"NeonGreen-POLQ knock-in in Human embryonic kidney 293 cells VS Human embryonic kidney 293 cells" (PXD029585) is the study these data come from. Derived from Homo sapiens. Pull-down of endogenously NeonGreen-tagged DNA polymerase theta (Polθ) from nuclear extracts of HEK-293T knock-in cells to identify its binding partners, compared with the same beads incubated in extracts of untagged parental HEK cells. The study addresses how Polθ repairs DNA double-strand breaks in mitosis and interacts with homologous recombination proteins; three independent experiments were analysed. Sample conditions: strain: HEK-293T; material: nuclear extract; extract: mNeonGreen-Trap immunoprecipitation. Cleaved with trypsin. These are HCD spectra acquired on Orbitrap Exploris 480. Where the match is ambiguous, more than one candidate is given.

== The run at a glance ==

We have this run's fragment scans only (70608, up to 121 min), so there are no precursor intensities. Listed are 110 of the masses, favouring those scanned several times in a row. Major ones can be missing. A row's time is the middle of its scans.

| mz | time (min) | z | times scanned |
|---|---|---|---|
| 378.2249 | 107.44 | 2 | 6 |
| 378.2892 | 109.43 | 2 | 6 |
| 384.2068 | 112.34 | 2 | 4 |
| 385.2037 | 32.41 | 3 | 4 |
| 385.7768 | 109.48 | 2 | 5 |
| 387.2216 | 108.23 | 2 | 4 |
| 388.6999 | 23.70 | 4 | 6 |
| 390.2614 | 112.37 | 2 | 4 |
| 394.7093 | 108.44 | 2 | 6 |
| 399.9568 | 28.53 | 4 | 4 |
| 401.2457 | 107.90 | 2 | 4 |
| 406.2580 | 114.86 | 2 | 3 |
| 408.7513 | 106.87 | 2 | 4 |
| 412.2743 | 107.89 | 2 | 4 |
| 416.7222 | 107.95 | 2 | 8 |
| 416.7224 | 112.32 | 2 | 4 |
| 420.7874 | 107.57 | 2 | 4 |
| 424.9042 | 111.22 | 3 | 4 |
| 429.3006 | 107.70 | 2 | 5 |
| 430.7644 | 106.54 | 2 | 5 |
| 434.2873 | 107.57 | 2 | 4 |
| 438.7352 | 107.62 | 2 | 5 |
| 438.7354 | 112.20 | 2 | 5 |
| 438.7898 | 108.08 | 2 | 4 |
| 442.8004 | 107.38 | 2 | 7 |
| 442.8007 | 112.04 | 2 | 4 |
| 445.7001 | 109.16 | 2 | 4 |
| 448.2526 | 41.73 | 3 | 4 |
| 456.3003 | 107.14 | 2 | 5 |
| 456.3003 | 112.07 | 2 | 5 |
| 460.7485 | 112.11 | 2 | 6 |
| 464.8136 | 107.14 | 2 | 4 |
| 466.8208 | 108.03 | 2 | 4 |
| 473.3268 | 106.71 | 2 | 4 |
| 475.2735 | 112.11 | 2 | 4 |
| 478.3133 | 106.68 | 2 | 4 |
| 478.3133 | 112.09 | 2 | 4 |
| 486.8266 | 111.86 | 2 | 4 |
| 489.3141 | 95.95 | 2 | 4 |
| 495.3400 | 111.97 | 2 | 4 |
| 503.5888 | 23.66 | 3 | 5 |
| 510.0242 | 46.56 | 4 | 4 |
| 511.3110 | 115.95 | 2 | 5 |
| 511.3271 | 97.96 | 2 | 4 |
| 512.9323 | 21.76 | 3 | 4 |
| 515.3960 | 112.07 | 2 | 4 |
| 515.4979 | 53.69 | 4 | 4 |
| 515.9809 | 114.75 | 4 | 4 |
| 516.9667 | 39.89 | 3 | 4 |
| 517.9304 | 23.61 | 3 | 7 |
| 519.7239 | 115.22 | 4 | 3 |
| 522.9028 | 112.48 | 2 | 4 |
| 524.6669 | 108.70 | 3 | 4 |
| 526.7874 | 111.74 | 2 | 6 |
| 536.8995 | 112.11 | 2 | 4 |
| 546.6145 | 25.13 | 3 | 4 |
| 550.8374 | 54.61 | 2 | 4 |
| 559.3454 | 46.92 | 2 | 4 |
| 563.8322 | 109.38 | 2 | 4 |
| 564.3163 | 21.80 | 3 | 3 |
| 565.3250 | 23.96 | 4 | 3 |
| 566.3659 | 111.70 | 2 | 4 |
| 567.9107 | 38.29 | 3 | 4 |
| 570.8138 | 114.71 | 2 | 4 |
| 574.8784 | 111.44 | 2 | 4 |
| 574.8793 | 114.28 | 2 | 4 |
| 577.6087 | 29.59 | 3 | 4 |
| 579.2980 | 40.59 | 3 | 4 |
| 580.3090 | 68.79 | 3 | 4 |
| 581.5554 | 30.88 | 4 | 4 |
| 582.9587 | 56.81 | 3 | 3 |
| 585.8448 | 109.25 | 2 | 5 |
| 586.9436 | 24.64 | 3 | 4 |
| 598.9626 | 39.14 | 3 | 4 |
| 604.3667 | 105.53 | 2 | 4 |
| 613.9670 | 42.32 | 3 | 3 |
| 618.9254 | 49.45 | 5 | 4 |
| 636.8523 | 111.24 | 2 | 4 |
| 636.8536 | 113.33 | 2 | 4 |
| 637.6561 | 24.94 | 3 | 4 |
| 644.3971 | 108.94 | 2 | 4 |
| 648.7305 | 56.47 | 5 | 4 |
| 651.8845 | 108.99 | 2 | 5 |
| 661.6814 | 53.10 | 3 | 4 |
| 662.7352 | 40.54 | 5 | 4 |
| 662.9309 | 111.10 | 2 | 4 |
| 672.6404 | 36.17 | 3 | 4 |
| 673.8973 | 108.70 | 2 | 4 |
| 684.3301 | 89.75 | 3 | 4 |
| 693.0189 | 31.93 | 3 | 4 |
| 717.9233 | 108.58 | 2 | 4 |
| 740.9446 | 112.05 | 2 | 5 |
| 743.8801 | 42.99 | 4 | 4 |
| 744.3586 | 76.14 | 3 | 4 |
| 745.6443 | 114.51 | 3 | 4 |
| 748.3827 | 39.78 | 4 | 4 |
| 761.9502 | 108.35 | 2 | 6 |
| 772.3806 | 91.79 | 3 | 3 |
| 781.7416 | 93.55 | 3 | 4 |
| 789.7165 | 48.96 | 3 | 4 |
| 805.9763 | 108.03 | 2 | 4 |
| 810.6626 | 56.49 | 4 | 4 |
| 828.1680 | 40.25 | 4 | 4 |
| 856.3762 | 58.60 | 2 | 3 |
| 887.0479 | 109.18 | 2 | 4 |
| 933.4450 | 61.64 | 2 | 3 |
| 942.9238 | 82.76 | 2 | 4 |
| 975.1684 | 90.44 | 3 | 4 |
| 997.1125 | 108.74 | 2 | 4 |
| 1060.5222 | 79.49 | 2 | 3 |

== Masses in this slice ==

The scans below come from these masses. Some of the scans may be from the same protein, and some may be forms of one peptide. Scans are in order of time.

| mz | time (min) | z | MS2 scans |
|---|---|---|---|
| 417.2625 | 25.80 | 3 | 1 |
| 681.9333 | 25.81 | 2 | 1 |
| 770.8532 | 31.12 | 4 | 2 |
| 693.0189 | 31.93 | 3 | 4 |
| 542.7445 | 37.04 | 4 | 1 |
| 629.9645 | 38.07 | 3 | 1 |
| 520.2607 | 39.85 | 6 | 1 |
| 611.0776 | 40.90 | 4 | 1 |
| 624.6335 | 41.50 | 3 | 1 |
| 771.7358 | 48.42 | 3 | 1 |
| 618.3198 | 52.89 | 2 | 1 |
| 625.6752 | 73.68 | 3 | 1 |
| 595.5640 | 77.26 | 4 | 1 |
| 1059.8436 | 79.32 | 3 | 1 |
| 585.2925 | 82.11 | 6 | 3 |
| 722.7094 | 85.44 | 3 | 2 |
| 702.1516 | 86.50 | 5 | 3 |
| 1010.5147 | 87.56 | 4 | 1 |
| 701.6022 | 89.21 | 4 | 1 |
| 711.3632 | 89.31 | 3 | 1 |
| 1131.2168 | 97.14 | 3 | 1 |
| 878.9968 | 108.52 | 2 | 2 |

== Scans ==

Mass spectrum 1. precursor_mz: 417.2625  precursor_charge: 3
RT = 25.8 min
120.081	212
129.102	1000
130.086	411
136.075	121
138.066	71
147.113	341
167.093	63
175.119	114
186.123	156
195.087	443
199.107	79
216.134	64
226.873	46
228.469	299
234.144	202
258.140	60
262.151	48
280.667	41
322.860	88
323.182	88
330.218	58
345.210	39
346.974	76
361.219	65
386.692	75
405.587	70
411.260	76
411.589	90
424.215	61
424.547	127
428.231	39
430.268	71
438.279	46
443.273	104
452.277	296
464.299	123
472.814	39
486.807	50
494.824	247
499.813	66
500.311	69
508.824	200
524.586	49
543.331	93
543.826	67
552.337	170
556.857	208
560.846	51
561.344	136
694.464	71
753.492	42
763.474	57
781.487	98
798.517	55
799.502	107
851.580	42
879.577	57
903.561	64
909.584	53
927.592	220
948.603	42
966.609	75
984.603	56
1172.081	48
Assignments: 147.113 -> y1 | 234.144 -> y2 | 927.592 -> y8 | 464.299 -> y8 2+ | 556.857 -> y10 2+ | 195.087 -> b2 | 323.182 -> b3 | 345.210 -> b6 2+ | 903.561 -> b8 | 452.277 -> b8 2+ | 508.824 -> b9 2+ | 552.337 -> b10 2+ | 129.102 -> y1-H2O | 130.086 -> y1-NH3 | 216.134 -> y2-H2O | 430.268 -> y4-H2O | 909.584 -> y8-H2O | 443.273 -> b8-H2O 2+ | 499.813 -> b9-H2O 2+ | 500.311 -> b9-NH3 2+ | 543.331 -> b10-H2O 2+ | 543.826 -> b10-NH3 2+ | 167.093 -> a2 | 411.260 -> precursor-H2O 3+ | 411.589 -> precursor-NH3 3+ | 186.123 -> internal GK
Shortlist:
1. HGKPIRITLSK | near certain
From: Polypyrimidine tract-binding protein 1 (PTBP1, P26599)

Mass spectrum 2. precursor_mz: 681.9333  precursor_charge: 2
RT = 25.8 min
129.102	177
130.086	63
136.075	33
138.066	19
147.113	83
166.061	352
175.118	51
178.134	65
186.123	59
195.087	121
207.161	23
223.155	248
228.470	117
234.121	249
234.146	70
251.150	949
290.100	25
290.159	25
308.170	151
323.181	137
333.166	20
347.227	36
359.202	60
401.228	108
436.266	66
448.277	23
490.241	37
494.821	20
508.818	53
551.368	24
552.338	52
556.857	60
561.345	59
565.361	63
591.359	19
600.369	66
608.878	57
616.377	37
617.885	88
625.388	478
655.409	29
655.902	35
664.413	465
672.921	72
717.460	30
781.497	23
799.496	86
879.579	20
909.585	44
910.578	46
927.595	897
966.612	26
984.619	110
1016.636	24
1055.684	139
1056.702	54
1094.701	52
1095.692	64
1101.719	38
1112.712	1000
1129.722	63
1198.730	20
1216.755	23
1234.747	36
Compared with scan 1, this peptide measures about 113.09 Da heavier. The peaks in common include that scan's y1, y2, y8 and y10 2+. Shifted by that mass, divided by the ion's charge: scan 1's b2 to 308.170 (b3 here), b3 to 436.266 (b4 here), b8 to 1016.636 (b9 here), b8 2+ to 508.818 (b9 2+ here), b9 2+ to 565.361 (b10 2+ here).
Assignments: 147.113 -> y1 | 234.146 -> y2 | 347.227 -> y3 | 448.277 -> y4 | 717.460 -> y6 | 927.595 -> y8 | 1055.684 -> y9 | 1112.712 -> y10 | 556.857 -> y10 2+ | 625.388 -> y11 2+ | 251.150 -> b2 | 308.170 -> b3 | 436.266 -> b4 | 1016.636 -> b9 | 508.818 -> b9 2+ | 1129.722 -> b10 | 565.361 -> b10 2+ | 1216.755 -> b11 | 608.878 -> b11 2+ | 129.102 -> y1-H2O | 130.086 -> y1-NH3 | 909.585 -> y8-H2O | 910.578 -> y8-NH3 | 1094.701 -> y10-H2O | 1095.692 -> y10-NH3 | 616.377 -> y11-H2O 2+ | 290.159 -> b3-H2O | 1198.730 -> b11-H2O | 600.369 -> b11-NH3 2+ | 223.155 -> a2 | 1101.719 -> a10 | 672.921 -> precursor-H2O 2+ | 186.123 -> internal GK | 195.087 -> internal HG | 323.181 -> internal HGK
Shortlist:
1. LHGKPIRITLSK | near certain
From: Polypyrimidine tract-binding protein 1 (PTBP1, P26599)

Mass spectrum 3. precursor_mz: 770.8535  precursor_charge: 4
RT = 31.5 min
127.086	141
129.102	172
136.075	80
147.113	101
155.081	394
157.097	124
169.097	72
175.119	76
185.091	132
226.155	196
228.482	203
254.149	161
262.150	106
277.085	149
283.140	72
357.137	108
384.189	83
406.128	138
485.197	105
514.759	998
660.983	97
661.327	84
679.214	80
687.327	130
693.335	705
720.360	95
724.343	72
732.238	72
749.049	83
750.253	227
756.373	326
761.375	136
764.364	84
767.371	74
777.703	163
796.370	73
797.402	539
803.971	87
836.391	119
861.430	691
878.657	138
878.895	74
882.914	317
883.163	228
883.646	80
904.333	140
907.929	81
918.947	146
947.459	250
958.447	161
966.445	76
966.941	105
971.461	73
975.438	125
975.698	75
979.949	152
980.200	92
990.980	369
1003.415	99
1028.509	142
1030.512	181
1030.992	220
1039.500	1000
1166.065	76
Assignments: 147.113 -> y1 | 1028.509 -> y9 | 514.759 -> y9 2+ | 720.360 -> y13 2+ | 797.402 -> y15 2+ | 861.430 -> y17 2+ | 918.947 -> y18 2+ | 947.459 -> y19 2+ | 990.980 -> y20 2+ | 660.983 -> y20 3+ | 1039.500 -> y21 2+ | 693.335 -> y21 3+ | 1166.065 -> y24 2+ | 777.703 -> y24 3+ | 277.085 -> b2 | 406.128 -> b3 | 679.214 -> b6 | 750.253 -> b7 | 904.333 -> b9 | 1003.415 -> b10 | 129.102 -> y1-H2O | 1030.992 -> y21-NH3 2+ | 732.238 -> b7-H2O | 127.086 -> internal PG-CO | 155.081 -> internal PG | 157.097 -> internal GV | 169.097 -> internal AP | 185.091 -> internal PS | 226.155 -> internal PK | 254.149 -> internal PGV | 283.140 -> internal GAPG | 357.137 -> internal PSGN[Deamidated] | 485.197 -> internal PSGN[Deamidated]GA
Shortlist:
1. M[Oxidation]EEESGAPGVPSGN[Deamidated]GAPGPKGEGERPAQNEK | very likely
From: Heterogeneous nuclear ribonucleoprotein M (HNRNPM, P52272)

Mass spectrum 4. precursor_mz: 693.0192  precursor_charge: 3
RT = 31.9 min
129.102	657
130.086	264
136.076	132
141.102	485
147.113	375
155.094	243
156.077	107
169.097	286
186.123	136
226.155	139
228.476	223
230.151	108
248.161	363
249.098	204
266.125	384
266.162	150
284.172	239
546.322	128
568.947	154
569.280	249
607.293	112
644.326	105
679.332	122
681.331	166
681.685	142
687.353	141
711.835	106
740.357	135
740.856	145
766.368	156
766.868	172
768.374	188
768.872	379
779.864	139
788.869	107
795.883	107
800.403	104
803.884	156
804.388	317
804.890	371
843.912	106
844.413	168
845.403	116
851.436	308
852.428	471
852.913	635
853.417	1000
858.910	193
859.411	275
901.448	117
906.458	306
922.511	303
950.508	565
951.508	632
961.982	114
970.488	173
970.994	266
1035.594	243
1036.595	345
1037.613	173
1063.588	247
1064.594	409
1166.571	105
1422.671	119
Assignments: 147.113 -> y1 | 248.161 -> y2 | 546.322 -> y5 | 679.332 -> y12 2+ | 906.458 -> y16 2+ | 970.488 -> y17 2+ | 266.125 -> b2 | 607.293 -> b5 | 644.326 -> b11 2+ | 766.368 -> b13 2+ | 858.910 -> b15 2+ | 129.102 -> y1-H2O | 130.086 -> y1-NH3 | 230.151 -> y2-H2O | 961.982 -> y17-NH3 2+ | 249.098 -> b2-NH3 | 800.403 -> b7-NH3 | 687.353 -> precursor-NH3 3+ | 766.868 -> b13 2+ isotope | 859.411 -> b15 2+ isotope | 970.994 -> y17 2+ isotope
Shortlist:
1. HQNVQLPREGQEDQGLTK | near certain
From: Polypyrimidine tract-binding protein 1 (PTBP1, P26599)

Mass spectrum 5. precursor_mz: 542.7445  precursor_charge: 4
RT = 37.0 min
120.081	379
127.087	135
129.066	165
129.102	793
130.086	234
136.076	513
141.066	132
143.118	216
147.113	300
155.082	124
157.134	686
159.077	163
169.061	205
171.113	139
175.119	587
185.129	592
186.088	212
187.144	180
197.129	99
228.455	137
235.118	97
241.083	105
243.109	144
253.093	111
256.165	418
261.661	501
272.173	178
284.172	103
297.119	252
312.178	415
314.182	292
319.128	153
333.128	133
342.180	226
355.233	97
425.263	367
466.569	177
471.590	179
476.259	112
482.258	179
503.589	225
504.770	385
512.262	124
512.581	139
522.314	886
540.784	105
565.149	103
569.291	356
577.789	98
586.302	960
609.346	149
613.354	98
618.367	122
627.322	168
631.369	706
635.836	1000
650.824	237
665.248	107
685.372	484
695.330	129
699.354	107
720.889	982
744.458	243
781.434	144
Assignments: 175.119 -> y1 | 312.178 -> y2 | 425.263 -> y3 | 522.314 -> y4 | 261.661 -> y4 2+ | 609.346 -> y5 | 565.149 -> b5-H2O | 136.076 -> immonium Y
Shortlist:
1. EGQEDQGLTKDYGNSPLHR, carrying an aluminium ion in place of three protons (+23.958 Da) at an undetermined site | toss-up
From: Polypyrimidine tract-binding protein 1 (PTBP1, P26599), if the peptide is right

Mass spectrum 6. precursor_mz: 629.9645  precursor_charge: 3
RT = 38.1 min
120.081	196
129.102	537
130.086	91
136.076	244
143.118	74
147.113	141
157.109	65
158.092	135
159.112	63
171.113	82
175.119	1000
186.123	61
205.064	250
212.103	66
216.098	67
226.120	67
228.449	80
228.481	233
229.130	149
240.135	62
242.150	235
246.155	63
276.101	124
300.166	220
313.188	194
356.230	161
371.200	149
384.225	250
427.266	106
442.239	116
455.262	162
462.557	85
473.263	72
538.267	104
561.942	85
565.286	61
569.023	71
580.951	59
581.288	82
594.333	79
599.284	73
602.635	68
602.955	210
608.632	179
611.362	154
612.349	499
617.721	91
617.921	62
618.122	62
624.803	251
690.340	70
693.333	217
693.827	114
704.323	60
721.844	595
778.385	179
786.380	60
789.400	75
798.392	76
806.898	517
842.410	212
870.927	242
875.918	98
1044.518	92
Assignments: 175.119 -> y1 | 690.340 -> y6 | 473.263 -> y8 2+ | 624.803 -> y11 2+ | 693.333 -> y12 2+ | 721.844 -> y13 2+ | 778.385 -> y14 2+ | 806.898 -> y15 2+ | 538.267 -> y15 3+ | 842.410 -> y16 2+ | 561.942 -> y16 3+ | 870.927 -> y17 2+ | 580.951 -> y17 3+ | 205.064 -> b2 | 276.101 -> b3 | 157.109 -> y1-H2O | 158.092 -> y1-NH3 | 212.103 -> b3-CH4SO | 608.632 -> precursor-CH4SO 3+ | 242.150 -> internal AGL | 581.288 -> y17 3+ isotope
Shortlist:
1. M[Oxidation]GAGLGHGMDRVGSEIER | near certain
From: Heterogeneous nuclear ribonucleoprotein M (HNRNPM, P52272)

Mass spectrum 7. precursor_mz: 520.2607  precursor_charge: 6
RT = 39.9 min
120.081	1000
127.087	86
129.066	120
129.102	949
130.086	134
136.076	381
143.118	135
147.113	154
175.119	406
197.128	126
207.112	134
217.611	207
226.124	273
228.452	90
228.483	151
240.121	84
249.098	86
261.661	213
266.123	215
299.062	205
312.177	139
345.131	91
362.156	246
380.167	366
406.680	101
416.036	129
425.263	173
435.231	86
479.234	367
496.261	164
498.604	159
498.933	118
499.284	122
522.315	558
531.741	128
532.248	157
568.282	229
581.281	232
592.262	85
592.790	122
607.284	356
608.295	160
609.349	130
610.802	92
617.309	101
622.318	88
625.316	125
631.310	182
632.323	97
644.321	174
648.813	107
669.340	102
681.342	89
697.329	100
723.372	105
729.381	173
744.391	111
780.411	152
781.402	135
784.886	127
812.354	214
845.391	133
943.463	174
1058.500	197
Relative to scan 4, this peptide measures about 1039.48 Da heavier. Recurring here: that scan's b2, b5 and b11 2+.
Assignments: 175.119 -> y1 | 312.177 -> y2 | 425.263 -> y3 | 522.315 -> y4 | 261.661 -> y4 2+ | 609.349 -> y5 | 780.411 -> y7 | 943.463 -> y8 | 1058.500 -> y9 | 729.381 -> y13 2+ | 266.123 -> b2 | 380.167 -> b3 | 479.234 -> b4 | 240.121 -> b4 2+ | 607.284 -> b5 | 644.321 -> b11 2+ | 784.886 -> y14-NH3 2+ | 249.098 -> b2-NH3 | 362.156 -> b3-H2O | 435.231 -> internal SPLH | 568.282 -> internal PREGQ | 697.329 -> internal PREGQE | 136.076 -> immonium Y
Shortlist:
1. HQNVQLPREGQEDQGLTKDYGNSPLHR | near certain
From: Polypyrimidine tract-binding protein 1 (PTBP1, P26599)

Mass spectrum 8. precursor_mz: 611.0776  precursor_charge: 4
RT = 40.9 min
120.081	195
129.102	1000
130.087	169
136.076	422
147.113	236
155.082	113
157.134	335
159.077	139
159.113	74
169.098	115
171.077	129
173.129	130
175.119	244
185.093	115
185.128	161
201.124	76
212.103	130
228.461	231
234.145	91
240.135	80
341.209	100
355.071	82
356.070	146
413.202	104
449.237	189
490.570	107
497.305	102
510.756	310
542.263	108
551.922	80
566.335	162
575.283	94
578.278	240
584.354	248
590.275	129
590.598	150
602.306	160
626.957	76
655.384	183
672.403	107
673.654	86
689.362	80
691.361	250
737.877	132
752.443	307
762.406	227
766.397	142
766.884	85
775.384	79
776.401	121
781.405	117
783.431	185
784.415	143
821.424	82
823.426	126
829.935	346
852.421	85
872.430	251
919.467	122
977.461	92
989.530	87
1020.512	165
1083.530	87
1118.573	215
Assignments: 147.113 -> y1 | 234.145 -> y2 | 449.237 -> y4 | 578.278 -> y5 | 691.361 -> y6 | 762.406 -> y7 | 989.530 -> y9 | 1118.573 -> y10 | 737.877 -> y13 2+ | 781.405 -> y14 2+ | 829.935 -> y15 2+ | 497.305 -> b5 | 655.384 -> b7 | 783.431 -> b8 | 129.102 -> y1-H2O | 130.087 -> y1-NH3 | 821.424 -> y15-NH3 2+ | 566.335 -> b6-H2O | 766.397 -> b8-NH3 | 775.384 -> b15-NH3 2+ | 413.202 -> internal PSVE
Shortlist:
1. KTGPLSAQPSVEKENLAIESQSK | near certain
From: Centromere protein U (CENPU, Q71F23)

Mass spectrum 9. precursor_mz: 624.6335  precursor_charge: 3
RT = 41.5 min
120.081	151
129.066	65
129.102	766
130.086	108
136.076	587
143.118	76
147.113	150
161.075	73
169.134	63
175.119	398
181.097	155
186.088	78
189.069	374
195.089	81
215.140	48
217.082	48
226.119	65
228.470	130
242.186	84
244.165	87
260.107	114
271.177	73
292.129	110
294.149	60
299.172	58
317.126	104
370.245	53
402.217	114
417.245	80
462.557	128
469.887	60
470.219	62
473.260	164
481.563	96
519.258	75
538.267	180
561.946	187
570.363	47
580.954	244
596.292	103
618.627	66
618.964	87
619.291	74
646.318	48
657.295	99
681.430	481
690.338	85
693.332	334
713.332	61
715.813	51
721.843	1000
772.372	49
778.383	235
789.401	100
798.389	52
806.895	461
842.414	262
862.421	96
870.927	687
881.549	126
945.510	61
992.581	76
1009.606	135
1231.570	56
Compared with scan 6, the neutral mass is about 15.99 Da lighter. The peaks in common include that scan's y13 2+, y14 2+, y15 2+, y15 3+, y16 2+, y16 3+, y17 2+ and y17 3+. Shifted by that mass: scan 6's b2 to 189.069, b3 to 260.107.
Assignments: 175.119 -> y1 | 417.245 -> y3 | 690.338 -> y6 | 945.510 -> y8 | 473.260 -> y8 2+ | 596.292 -> y10 2+ | 693.332 -> y12 2+ | 721.843 -> y13 2+ | 778.383 -> y14 2+ | 806.895 -> y15 2+ | 538.267 -> y15 3+ | 842.414 -> y16 2+ | 561.946 -> y16 3+ | 870.927 -> y17 2+ | 580.954 -> y17 3+ | 189.069 -> b2 | 260.107 -> b3 | 317.126 -> b4 | 1231.570 -> y11-NH3 | 713.332 -> y13-NH3 2+ | 798.389 -> y15-NH3 2+ | 161.075 -> a2 | 618.627 -> precursor-H2O 3+ | 129.066 -> internal GA | 186.088 -> internal GAG | 195.089 -> internal GH | 217.082 -> internal SE | 299.172 -> internal GAGL | 618.964 -> precursor-H2O 3+ isotope
Shortlist:
1. MGAGLGHGMDRVGSEIER | near certain
From: Heterogeneous nuclear ribonucleoprotein M (HNRNPM, P52272)

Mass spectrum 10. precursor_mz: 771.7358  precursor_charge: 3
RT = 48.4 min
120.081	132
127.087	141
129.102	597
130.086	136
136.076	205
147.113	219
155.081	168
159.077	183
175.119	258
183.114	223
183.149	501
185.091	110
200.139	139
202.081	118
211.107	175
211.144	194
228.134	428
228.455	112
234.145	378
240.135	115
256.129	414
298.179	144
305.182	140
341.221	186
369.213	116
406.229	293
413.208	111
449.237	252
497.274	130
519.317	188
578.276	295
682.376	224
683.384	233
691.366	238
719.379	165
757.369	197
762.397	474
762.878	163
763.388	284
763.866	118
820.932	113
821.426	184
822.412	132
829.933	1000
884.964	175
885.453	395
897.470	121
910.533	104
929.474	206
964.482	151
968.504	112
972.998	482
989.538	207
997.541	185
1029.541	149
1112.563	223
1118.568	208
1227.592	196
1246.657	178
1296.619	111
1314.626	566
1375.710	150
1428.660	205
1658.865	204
Against scan 8, this peptide measures about 128.10 Da lighter. Shared peaks include that scan's y2, y4, y5, y6, y7, y9, y10 and y15 2+. Shifted by that mass: scan 8's b5 to 369.213 (b4 here).
Assignments: 147.113 -> y1 | 234.145 -> y2 | 449.237 -> y4 | 578.276 -> y5 | 691.366 -> y6 | 762.397 -> y7 | 989.538 -> y9 | 1118.568 -> y10 | 1246.657 -> y11 | 1375.710 -> y12 | 1658.865 -> y15 | 829.933 -> y15 2+ | 929.474 -> y17 2+ | 972.998 -> y18 2+ | 1029.541 -> y19 2+ | 159.077 -> b2 | 256.129 -> b3 | 369.213 -> b4 | 129.102 -> y1-H2O | 130.086 -> y1-NH3 | 820.932 -> y15-H2O 2+ | 884.964 -> y16-H2O 2+ | 885.453 -> y16-NH3 2+ | 964.482 -> y18-NH3 2+ | 821.426 -> b9-H2O | 228.134 -> a3 | 341.221 -> a4 | 127.087 -> internal GP-CO | 155.081 -> internal GP | 183.149 -> internal PL-CO | 185.091 -> internal PS | 211.144 -> internal PL | 298.179 -> internal PLS | 497.274 -> internal PLSAQ
Shortlist:
1. TGPLSAQPSVEKENLAIESQSK | near certain
From: Centromere protein U (CENPU, Q71F23)
Probably co-isolated: INSDDSNLYLTASK, charge 2, m/z 770.88; its peaks: 305.182 -> y3 | 406.229 -> y4 | 519.317 -> y5 | 682.376 -> y6

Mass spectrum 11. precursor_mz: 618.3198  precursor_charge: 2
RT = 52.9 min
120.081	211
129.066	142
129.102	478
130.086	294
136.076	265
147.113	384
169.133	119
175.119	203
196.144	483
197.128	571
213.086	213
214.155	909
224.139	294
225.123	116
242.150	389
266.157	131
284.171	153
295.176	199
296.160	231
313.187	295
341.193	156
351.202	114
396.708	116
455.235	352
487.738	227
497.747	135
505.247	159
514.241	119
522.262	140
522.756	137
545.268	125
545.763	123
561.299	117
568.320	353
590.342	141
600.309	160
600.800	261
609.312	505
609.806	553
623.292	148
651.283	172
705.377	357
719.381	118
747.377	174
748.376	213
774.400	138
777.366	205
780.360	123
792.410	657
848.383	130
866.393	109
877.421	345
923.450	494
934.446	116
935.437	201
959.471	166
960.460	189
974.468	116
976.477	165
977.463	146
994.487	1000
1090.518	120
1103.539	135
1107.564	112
Assignments: 147.113 -> y1 | 284.171 -> y2 | 341.193 -> y3 | 455.235 -> y4 | 568.320 -> y5 | 705.377 -> y6 | 792.410 -> y7 | 396.708 -> y7 2+ | 923.450 -> y8 | 994.487 -> y9 | 497.747 -> y9 2+ | 1107.564 -> y10 | 242.150 -> b2 | 313.187 -> b3 | 545.268 -> b10 2+ | 129.102 -> y1-H2O | 130.086 -> y1-NH3 | 774.400 -> y7-H2O | 976.477 -> y9-H2O | 977.463 -> y9-NH3 | 224.139 -> b2-H2O | 225.123 -> b2-NH3 | 295.176 -> b3-H2O | 296.160 -> b3-NH3 | 935.437 -> b9-NH3 | 214.155 -> a2 | 609.312 -> precursor-H2O 2+ | 609.806 -> precursor-NH3 2+
Shortlist:
1. QLAMSHLNGHK | near certain
From: Polypyrimidine tract-binding protein 1 (PTBP1, P26599)

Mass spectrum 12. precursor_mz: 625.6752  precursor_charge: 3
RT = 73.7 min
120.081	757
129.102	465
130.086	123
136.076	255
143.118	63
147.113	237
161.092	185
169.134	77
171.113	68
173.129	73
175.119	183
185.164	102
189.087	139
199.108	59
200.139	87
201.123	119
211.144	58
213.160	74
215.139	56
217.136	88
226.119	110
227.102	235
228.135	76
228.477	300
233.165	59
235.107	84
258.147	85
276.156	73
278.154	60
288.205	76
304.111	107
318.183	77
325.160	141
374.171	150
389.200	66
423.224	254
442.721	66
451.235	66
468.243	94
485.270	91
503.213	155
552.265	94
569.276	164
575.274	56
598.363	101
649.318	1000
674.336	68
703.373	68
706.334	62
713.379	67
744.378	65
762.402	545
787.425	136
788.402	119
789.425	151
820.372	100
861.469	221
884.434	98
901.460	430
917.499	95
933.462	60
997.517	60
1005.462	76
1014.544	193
Assignments: 147.113 -> y1 | 276.156 -> y2 | 423.224 -> y3 | 552.265 -> y4 | 649.318 -> y5 | 325.160 -> y5 2+ | 762.402 -> y6 | 861.469 -> y7 | 189.087 -> b2 | 304.111 -> b3 | 674.336 -> b6 | 787.425 -> b7 | 901.460 -> b8 | 451.235 -> b8 2+ | 1014.544 -> b9 | 129.102 -> y1-H2O | 130.086 -> y1-NH3 | 258.147 -> y2-H2O | 884.434 -> b8-NH3 | 442.721 -> b8-NH3 2+ | 997.517 -> b9-NH3 | 161.092 -> a2 | 185.164 -> internal IV-CO | 199.108 -> internal PE-CO | 200.139 -> internal LN-CO | 211.144 -> internal LP | 213.160 -> internal IV | 227.102 -> internal PE | 228.135 -> internal LN | 374.171 -> internal PEF | 485.270 -> internal KELN | 503.213 -> internal PEFE | 120.081 -> immonium F
Shortlist:
1. TSDIKELNIVLPEFEK | near certain
From: Centromere protein U (CENPU, Q71F23)

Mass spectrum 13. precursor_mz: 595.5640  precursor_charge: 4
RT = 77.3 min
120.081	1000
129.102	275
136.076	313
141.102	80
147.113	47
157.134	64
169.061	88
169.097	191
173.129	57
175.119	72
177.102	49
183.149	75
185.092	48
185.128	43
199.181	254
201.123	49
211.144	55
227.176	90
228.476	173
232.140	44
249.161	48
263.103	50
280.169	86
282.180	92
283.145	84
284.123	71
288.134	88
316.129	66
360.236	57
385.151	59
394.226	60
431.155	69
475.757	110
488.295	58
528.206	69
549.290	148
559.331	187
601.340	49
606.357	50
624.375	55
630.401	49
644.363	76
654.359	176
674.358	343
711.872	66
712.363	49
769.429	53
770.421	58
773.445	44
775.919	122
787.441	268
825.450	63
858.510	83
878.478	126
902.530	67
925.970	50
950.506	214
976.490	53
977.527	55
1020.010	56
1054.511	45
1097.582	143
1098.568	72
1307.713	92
Assignments: 175.119 -> y1 | 232.140 -> y2 | 360.236 -> y3 | 488.295 -> y4 | 559.331 -> y5 | 280.169 -> y5 2+ | 674.358 -> y6 | 787.441 -> y7 | 394.226 -> y7 2+ | 950.506 -> y8 | 475.757 -> y8 2+ | 1097.582 -> y9 | 549.290 -> y9 2+ | 1307.713 -> y11 | 654.359 -> y11 2+ | 711.872 -> y12 2+ | 775.919 -> y13 2+ | 825.450 -> y14 2+ | 644.363 -> y17 3+ | 769.429 -> y7-H2O | 770.421 -> y7-NH3 | 169.061 -> b2-H2O | 316.129 -> b3-H2O | 431.155 -> b4-H2O | 528.206 -> b5-H2O | 1054.511 -> b10-H2O | 141.102 -> internal PA-CO | 157.134 -> internal AI-CO | 169.097 -> internal PA | 183.149 -> internal PL-CO | 185.128 -> internal AI | 211.144 -> internal PL | 263.103 -> internal FD | 282.180 -> internal PAI | 284.123 -> internal DPA | 624.375 -> internal PAIVKD | 120.081 -> immonium F | 136.076 -> immonium Y
Shortlist:
1. EGFDPAIVKDPLFYLDAQKGR | near certain
From: Long-chain fatty acid transport protein 4 (SLC27A4, Q6P1M0)

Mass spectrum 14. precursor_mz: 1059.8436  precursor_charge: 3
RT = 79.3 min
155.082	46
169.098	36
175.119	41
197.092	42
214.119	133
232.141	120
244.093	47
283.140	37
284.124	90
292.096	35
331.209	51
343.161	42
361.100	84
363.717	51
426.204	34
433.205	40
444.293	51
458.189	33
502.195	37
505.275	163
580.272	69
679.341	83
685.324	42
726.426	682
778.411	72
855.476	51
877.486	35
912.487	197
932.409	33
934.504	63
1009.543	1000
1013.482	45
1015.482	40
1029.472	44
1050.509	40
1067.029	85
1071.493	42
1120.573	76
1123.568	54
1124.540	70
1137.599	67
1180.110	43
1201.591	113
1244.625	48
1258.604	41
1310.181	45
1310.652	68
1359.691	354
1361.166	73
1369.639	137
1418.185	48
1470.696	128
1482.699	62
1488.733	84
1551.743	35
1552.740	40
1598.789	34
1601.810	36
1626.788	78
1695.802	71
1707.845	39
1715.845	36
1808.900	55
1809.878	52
Assignments: 175.119 -> y1 | 232.141 -> y2 | 331.209 -> y3 | 444.293 -> y4 | 726.426 -> y7 | 363.717 -> y7 2+ | 855.476 -> y8 | 912.487 -> y9 | 1009.543 -> y10 | 505.275 -> y10 2+ | 1137.599 -> y11 | 1418.185 -> y27 2+ | 1482.699 -> y28 2+ | 214.119 -> b2 | 343.161 -> b3 | 458.189 -> b4 | 1120.573 -> y11-NH3 | 1050.509 -> y21-NH3 2+ | 197.092 -> b2-NH3 | 155.082 -> internal GP | 244.093 -> internal NE | 283.140 -> internal QPG | 284.124 -> internal PGE
Shortlist:
1. VNEDTM[Oxidation]ELIRGPD[Dehydrated]GVCIPCQPGEPGQLVGR | long shot
2. VNEDT[Dehydrated]M[Oxidation]ELIRGPDGVCIPCQPGEPGQLVGR | long shot
3. VNEDTM[Oxidation]E[Dehydrated]LIRGPDGVCIPCQPGEPGQLVGR | long shot
From: Long-chain fatty acid transport protein 4 (SLC27A4, Q6P1M0), if the peptide is right

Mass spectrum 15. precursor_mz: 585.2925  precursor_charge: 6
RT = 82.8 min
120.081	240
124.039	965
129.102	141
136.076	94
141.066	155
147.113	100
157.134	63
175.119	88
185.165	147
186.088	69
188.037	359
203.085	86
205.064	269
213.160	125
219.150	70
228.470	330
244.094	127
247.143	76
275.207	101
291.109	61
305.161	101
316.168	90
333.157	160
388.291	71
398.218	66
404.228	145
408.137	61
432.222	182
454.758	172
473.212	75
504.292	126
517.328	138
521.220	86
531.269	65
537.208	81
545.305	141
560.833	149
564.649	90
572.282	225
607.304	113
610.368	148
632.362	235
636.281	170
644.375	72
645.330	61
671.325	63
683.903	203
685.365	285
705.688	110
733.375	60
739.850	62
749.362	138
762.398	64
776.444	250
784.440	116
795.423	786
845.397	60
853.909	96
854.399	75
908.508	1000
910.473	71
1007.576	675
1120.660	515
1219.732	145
Assignments: 175.119 -> y1 | 671.325 -> y11 2+ | 739.850 -> y12 2+ | 531.269 -> y13 3+ | 853.909 -> y14 2+ | 607.304 -> y15 3+ | 203.085 -> b2 | 316.168 -> b3 | 845.397 -> y7-NH3
Shortlist:
1. MALIQM[Oxidation]GSVEEAVQALIDLHNHDLGENHHLR | very likely
From: Polypyrimidine tract-binding protein 1 (PTBP1, P26599)
Probably co-isolated: GM[Oxidation]GGAFVLVLYDEIKK, charge 3, m/z 585.98; its peaks: 147.113 -> y1 | 205.064 -> b2 | 275.207 -> y2 | 388.291 -> y3 | 632.362 -> y5 | 636.281 -> b7 | 749.362 -> b8 | 795.423 -> y6 | 908.508 -> y7 | 1007.576 -> y8 | 1120.660 -> y9 | 1219.732 -> y10

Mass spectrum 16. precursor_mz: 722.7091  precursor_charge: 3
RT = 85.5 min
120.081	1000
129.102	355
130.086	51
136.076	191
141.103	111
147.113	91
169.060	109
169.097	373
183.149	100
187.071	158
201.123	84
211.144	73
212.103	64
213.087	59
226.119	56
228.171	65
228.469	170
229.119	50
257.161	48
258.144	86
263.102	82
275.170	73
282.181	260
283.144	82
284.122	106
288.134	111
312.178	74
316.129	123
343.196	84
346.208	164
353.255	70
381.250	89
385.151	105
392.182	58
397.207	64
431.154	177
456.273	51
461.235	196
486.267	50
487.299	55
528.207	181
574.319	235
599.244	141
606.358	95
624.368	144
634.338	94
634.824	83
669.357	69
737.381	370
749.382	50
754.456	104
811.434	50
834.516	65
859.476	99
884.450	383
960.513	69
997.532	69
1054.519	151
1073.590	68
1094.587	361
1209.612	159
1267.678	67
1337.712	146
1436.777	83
Relative to scan 13, this peptide measures about 213.12 Da lighter. Moved by the same mass: scan 13's y3 to 147.113 (y1 here), y4 to 275.170 (y2 here), y5 to 346.208 (y3 here), y6 to 461.235 (y4 here), y7 to 574.319 (y5 here).
Assignments: 147.113 -> y1 | 275.170 -> y2 | 346.208 -> y3 | 461.235 -> y4 | 574.319 -> y5 | 737.381 -> y6 | 884.450 -> y7 | 997.532 -> y8 | 1094.587 -> y9 | 1209.612 -> y10 | 1337.712 -> y11 | 669.357 -> y11 2+ | 1436.777 -> y12 | 859.476 -> y15 2+ | 187.071 -> b2 | 129.102 -> y1-H2O | 130.086 -> y1-NH3 | 257.161 -> y2-H2O | 258.144 -> y2-NH3 | 169.060 -> b2-H2O | 316.129 -> b3-H2O | 431.154 -> b4-H2O | 528.207 -> b5-H2O | 599.244 -> b6-H2O | 1054.519 -> b10-H2O | 141.103 -> internal PA-CO | 169.097 -> internal PA | 183.149 -> internal PL-CO | 201.123 -> internal LD-CO | 211.144 -> internal PL | 213.087 -> internal DP | 228.171 -> internal VK | 229.119 -> internal LD | 263.102 -> internal FD | 282.181 -> internal PAI | 284.122 -> internal DPA | 343.196 -> internal VKD | 381.250 -> internal PAIV | 392.182 -> internal YLD | 397.207 -> internal DPAI | 624.368 -> internal PAIVKD | 749.382 -> internal PLFYLD | 120.081 -> immonium F | 136.076 -> immonium Y
Shortlist:
1. EGFDPAIVKDPLFYLDAQK | near certain
From: Long-chain fatty acid transport protein 4 (SLC27A4, Q6P1M0)

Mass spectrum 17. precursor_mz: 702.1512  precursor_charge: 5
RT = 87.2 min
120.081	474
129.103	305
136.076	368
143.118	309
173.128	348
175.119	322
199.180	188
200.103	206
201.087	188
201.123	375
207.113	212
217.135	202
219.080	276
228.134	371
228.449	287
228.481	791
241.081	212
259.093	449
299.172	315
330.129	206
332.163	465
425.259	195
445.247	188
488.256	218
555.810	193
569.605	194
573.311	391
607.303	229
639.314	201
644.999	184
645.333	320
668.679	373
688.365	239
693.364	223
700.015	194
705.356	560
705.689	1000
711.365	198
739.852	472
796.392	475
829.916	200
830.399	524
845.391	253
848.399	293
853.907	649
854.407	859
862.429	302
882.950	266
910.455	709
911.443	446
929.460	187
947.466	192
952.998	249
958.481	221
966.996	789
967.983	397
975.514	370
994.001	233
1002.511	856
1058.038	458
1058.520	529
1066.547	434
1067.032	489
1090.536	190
Same neutral mass as scan 15, in a different charge state, but 4 min later. A modification may sit on another residue here, which would move the fragments between the two sites. Recurring here: that scan's y1, y12 2+, y14 2+ and y15 3+.
Assignments: 175.119 -> y1 | 425.259 -> y3 | 862.429 -> y7 | 975.514 -> y8 | 488.256 -> y8 2+ | 1090.536 -> y9 | 739.852 -> y12 2+ | 796.392 -> y13 2+ | 853.907 -> y14 2+ | 569.605 -> y14 3+ | 910.455 -> y15 2+ | 607.303 -> y15 3+ | 966.996 -> y16 2+ | 644.999 -> y16 3+ | 1002.511 -> y17 2+ | 668.679 -> y17 3+ | 1066.547 -> y18 2+ | 711.365 -> y18 3+ | 219.080 -> b2 | 332.163 -> b3 | 445.247 -> b4 | 573.311 -> b5 | 848.399 -> b8 | 947.466 -> b9 | 845.391 -> y7-NH3 | 958.481 -> y8-NH3 | 994.001 -> y17-NH3 2+ | 1058.038 -> y18-NH3 2+ | 830.399 -> b8-H2O | 929.460 -> b9-H2O | 200.103 -> internal QA | 201.087 -> internal EA | 228.134 -> internal VQ | 241.081 -> internal EE-H2O | 259.093 -> internal EE | 299.172 -> internal AVQ | 330.129 -> internal EEA | 645.333 -> y16 3+ isotope | 854.407 -> y14 2+ isotope
Shortlist:
1. M[Oxidation]ALIQMGSVEEAVQALIDLHNHDLGENHHLR | near certain
From: Polypyrimidine tract-binding protein 1 (PTBP1, P26599)

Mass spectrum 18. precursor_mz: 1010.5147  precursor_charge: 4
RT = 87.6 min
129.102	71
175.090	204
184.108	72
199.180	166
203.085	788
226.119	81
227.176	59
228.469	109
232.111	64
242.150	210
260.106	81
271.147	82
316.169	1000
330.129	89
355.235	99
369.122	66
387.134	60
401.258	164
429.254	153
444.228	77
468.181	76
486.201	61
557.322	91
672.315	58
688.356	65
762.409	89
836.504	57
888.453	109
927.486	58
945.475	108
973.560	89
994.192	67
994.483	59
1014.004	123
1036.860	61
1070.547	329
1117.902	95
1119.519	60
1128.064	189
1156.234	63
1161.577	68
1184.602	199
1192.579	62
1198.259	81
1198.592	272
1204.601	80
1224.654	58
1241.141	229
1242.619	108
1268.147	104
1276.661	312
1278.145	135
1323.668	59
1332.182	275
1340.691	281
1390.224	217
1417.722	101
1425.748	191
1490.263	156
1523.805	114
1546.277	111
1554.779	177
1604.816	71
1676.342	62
Assignments: 836.504 -> y7 | 973.560 -> y8 | 1224.654 -> y10 | 1523.805 -> y13 | 762.409 -> y13 2+ | 888.453 -> y15 2+ | 945.475 -> y16 2+ | 1014.004 -> y17 2+ | 1070.547 -> y18 2+ | 1128.064 -> y19 2+ | 1184.602 -> y20 2+ | 1241.141 -> y21 2+ | 1276.661 -> y22 2+ | 1340.691 -> y23 2+ | 1390.224 -> y24 2+ | 1425.748 -> y25 2+ | 1490.263 -> y26 2+ | 1554.779 -> y27 2+ | 1036.860 -> y27 3+ | 1676.342 -> y30 2+ | 1117.902 -> y30 3+ | 1161.577 -> y31 3+ | 203.085 -> b2 | 316.169 -> b3 | 429.254 -> b4 | 688.356 -> b6 | 129.102 -> y1-H2O | 1268.147 -> y22-NH3 2+ | 1332.182 -> y23-NH3 2+ | 1546.277 -> y27-NH3 2+ | 175.090 -> a2 | 401.258 -> a4 | 199.180 -> internal LI-CO | 227.176 -> internal LI | 232.111 -> internal QM-CO | 242.150 -> internal IQ | 260.106 -> internal QM | 330.129 -> internal EEA | 355.235 -> internal LIQ
Shortlist:
1. MALIQMGSVEEAVQALIDLHNHDLGENHHLRVSFSK | near certain
From: Polypyrimidine tract-binding protein 1 (PTBP1, P26599)

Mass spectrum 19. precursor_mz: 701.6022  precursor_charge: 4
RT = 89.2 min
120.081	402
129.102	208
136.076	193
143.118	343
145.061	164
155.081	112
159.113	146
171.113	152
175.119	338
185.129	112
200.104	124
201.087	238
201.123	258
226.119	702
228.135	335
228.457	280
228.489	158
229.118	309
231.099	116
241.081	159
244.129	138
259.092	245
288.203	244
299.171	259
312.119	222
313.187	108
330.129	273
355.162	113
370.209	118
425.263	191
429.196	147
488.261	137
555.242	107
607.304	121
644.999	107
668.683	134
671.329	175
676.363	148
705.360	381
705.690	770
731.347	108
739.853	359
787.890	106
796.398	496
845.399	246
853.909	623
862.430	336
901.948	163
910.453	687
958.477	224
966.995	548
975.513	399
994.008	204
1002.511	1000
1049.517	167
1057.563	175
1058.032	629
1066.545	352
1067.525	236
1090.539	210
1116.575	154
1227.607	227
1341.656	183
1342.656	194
Relative to scan 15, the neutral mass is about 703.33 Da lighter. Recurring here: that scan's y1, y11 2+, y12 2+, y14 2+ and y15 3+.
Assignments: 175.119 -> y1 | 288.203 -> y2 | 425.263 -> y3 | 676.363 -> y5 | 862.430 -> y7 | 975.513 -> y8 | 488.261 -> y8 2+ | 1090.539 -> y9 | 1227.607 -> y10 | 1341.656 -> y11 | 671.329 -> y11 2+ | 739.853 -> y12 2+ | 796.398 -> y13 2+ | 853.909 -> y14 2+ | 910.453 -> y15 2+ | 607.304 -> y15 3+ | 966.995 -> y16 2+ | 644.999 -> y16 3+ | 1002.511 -> y17 2+ | 668.683 -> y17 3+ | 1066.545 -> y18 2+ | 145.061 -> b2 | 244.129 -> b3 | 845.399 -> y7-NH3 | 958.477 -> y8-NH3 | 731.347 -> y12-NH3 2+ | 787.890 -> y13-NH3 2+ | 901.948 -> y15-NH3 2+ | 994.008 -> y17-NH3 2+ | 1058.032 -> y18-NH3 2+ | 226.119 -> b3-H2O | 355.162 -> b4-H2O | 555.242 -> b6-H2O | 143.118 -> internal AV-CO | 171.113 -> internal AV | 185.129 -> internal AL | 200.104 -> internal QA | 201.087 -> internal EA | 201.123 -> internal VE-CO | 228.135 -> internal VQ | 229.118 -> internal VE | 231.099 -> internal EE-CO | 241.081 -> internal EE-H2O | 259.092 -> internal EE | 299.171 -> internal AVQ | 312.119 -> internal EEA-H2O | 313.187 -> internal QAL | 330.129 -> internal EEA | 370.209 -> internal AVQA | 429.196 -> internal VEEA | 1342.656 -> y11 isotope
Shortlist:
1. GSVEEAVQALIDLHNHDLGENHHLR | near certain
From: Polypyrimidine tract-binding protein 1 (PTBP1, P26599)

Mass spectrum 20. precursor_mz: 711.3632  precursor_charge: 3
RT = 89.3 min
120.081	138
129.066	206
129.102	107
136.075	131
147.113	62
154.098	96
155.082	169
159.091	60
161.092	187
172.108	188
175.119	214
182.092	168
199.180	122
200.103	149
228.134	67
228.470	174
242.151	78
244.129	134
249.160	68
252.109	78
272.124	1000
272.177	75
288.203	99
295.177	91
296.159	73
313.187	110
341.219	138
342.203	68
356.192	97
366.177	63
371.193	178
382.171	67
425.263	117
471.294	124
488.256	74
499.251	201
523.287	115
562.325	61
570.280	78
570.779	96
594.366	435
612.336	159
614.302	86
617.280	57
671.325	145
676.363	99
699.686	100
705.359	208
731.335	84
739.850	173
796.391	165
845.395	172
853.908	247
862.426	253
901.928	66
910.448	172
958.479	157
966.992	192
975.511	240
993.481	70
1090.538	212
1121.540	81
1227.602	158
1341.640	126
Relative to scan 19, the neutral mass is about 671.31 Da lighter. Shared peaks include that scan's y10, y11, y11 2+, y12 2+, y13 2+, y14 2+, y15 2+ and y16 2+.
Assignments: 175.119 -> y1 | 288.203 -> y2 | 425.263 -> y3 | 562.325 -> y4 | 676.363 -> y5 | 862.426 -> y7 | 975.511 -> y8 | 488.256 -> y8 2+ | 1090.538 -> y9 | 1227.602 -> y10 | 614.302 -> y10 2+ | 1341.640 -> y11 | 671.325 -> y11 2+ | 739.850 -> y12 2+ | 796.391 -> y13 2+ | 853.908 -> y14 2+ | 910.448 -> y15 2+ | 966.992 -> y16 2+ | 200.103 -> b2 | 313.187 -> b3 | 845.395 -> y7-NH3 | 958.479 -> y8-NH3 | 731.335 -> y12-NH3 2+ | 901.928 -> y15-NH3 2+ | 182.092 -> b2-H2O | 295.177 -> b3-H2O | 296.159 -> b3-NH3 | 523.287 -> b5-H2O | 570.280 -> b10-H2O 2+ | 570.779 -> b10-NH3 2+ | 172.108 -> a2 | 705.359 -> precursor-H2O 3+ | 252.109 -> internal HN | 342.203 -> internal LID | 366.177 -> internal DLH
Shortlist:
1. QALIDLHNHDLGENHHLR | near certain
From: Polypyrimidine tract-binding protein 1 (PTBP1, P26599)

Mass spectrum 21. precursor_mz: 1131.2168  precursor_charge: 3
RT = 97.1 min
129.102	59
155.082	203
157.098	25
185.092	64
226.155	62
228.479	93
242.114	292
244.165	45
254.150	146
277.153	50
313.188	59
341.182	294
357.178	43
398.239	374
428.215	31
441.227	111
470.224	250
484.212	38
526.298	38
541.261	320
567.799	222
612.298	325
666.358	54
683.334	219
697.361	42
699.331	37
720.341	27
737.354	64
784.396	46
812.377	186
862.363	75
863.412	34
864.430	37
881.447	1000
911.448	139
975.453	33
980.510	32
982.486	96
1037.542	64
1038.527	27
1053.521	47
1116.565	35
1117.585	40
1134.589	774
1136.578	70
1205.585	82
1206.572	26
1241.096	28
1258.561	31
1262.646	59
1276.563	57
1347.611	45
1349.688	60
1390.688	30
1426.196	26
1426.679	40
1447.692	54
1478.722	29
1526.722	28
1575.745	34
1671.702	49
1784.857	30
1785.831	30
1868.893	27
Assignments: 244.165 -> y2 | 398.239 -> y4 | 526.298 -> y6 | 697.361 -> y8 | 784.396 -> y9 | 881.447 -> y10 | 441.227 -> y10 2+ | 980.510 -> y11 | 1037.542 -> y12 | 1134.589 -> y13 | 567.799 -> y13 2+ | 1262.646 -> y15 | 1349.688 -> y16 | 1478.722 -> y17 | 1205.585 -> y25 2+ | 1241.096 -> y26 2+ | 1426.196 -> y30 2+ | 185.092 -> b2 | 242.114 -> b3 | 341.182 -> b4 | 470.224 -> b5 | 541.261 -> b6 | 612.298 -> b7 | 683.334 -> b8 | 812.377 -> b9 | 911.448 -> b10 | 982.486 -> b11 | 1053.521 -> b12 | 1784.857 -> b18 | 1206.572 -> b25 2+ | 129.102 -> y1-H2O | 226.155 -> y2-H2O | 864.430 -> y10-NH3 | 157.098 -> a2 | 313.188 -> a4 | 155.082 -> internal PG | 254.150 -> internal PGV | 357.178 -> internal AGVE | 484.212 -> internal PSGNGA
Shortlist:
1. [Acetyl]-AAGVEAAAEVAATEIKMEEESGAPGVPSGNGAPGPK | near certain
From: Heterogeneous nuclear ribonucleoprotein M (HNRNPM, P52272)

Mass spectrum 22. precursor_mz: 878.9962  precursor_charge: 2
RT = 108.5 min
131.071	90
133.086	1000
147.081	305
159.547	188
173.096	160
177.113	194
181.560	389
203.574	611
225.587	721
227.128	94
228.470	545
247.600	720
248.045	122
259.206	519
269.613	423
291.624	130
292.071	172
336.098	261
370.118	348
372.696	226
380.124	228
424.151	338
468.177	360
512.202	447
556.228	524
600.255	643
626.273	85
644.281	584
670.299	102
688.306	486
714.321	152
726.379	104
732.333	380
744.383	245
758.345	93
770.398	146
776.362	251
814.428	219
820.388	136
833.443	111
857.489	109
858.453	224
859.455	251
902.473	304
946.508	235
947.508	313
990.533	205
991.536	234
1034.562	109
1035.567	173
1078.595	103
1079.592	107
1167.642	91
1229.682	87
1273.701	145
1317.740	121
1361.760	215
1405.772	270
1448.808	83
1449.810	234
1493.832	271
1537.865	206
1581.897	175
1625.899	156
Assignments: no assignments
Shortlist: no confident match

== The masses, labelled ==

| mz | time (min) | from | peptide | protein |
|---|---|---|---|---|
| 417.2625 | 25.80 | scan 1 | HGKPIRITLSK | PTBP1 |
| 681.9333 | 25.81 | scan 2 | LHGKPIRITLSK | PTBP1 |
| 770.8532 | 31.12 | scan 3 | M[Oxidation]EEESGAPGVPSGN[Deamidated]GAPGPKGEGERPAQNEK | HNRNPM |
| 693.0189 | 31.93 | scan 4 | HQNVQLPREGQEDQGLTK | PTBP1 |
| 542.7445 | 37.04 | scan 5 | EGQEDQGLTKDYGNSPLHR and an aluminium ion in place of three protons (+23.958 Da), position not fixed by the fragments (only a guess) | PTBP1, if the peptide is right |
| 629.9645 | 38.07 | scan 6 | M[Oxidation]GAGLGHGMDRVGSEIER | HNRNPM |
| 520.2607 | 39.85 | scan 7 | HQNVQLPREGQEDQGLTKDYGNSPLHR | PTBP1 |
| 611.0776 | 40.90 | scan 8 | KTGPLSAQPSVEKENLAIESQSK | CENPU |
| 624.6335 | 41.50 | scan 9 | MGAGLGHGMDRVGSEIER | HNRNPM |
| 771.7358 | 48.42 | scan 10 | TGPLSAQPSVEKENLAIESQSK | CENPU |
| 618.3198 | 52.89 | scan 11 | QLAMSHLNGHK | PTBP1 |
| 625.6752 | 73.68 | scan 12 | TSDIKELNIVLPEFEK | CENPU |
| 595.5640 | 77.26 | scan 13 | EGFDPAIVKDPLFYLDAQKGR | SLC27A4 |
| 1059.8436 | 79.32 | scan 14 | VNEDTM[Oxidation]ELIRGPD[Dehydrated]GVCIPCQPGEPGQLVGR (only a guess) | SLC27A4, if the peptide is right |
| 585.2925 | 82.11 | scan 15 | MALIQM[Oxidation]GSVEEAVQALIDLHNHDLGENHHLR | PTBP1 |
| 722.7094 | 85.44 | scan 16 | EGFDPAIVKDPLFYLDAQK | SLC27A4 |
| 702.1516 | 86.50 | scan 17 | M[Oxidation]ALIQMGSVEEAVQALIDLHNHDLGENHHLR | PTBP1 |
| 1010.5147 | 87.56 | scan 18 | MALIQMGSVEEAVQALIDLHNHDLGENHHLRVSFSK | PTBP1 |
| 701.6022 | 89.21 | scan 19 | GSVEEAVQALIDLHNHDLGENHHLR | PTBP1 |
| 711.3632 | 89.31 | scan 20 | QALIDLHNHDLGENHHLR | PTBP1 |
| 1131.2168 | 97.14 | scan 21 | [Acetyl]-AAGVEAAAEVAATEIKMEEESGAPGVPSGNGAPGPK | HNRNPM |
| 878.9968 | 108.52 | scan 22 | unassigned | - |

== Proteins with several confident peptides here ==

- Scans 1, 2, 4, 7, 11, 15, 17, 18, 19 and 20: 9 peptides of Polypyrimidine tract-binding protein 1 (PTBP1, P26599). These scans cover residues 414-463 and 519-554 of its 557 residues. Scan 5 may belong here too.
- Scans 3, 6, 9 and 21: 3 peptides of Heterogeneous nuclear ribonucleoprotein M (HNRNPM, P52272). These scans cover residues 2-48 and 419-436 of its 730 residues.
- Scans 8, 10 and 12: 3 peptides of Centromere protein U (CENPU, Q71F23). These scans cover residues 185-207 and 245-260 of its 418 residues.
- Scans 13 and 16: 2 peptides of Long-chain fatty acid transport protein 4 (SLC27A4, Q6P1M0). These scans cover residues 604-624 of its 643 residues. Scan 14 may belong here too.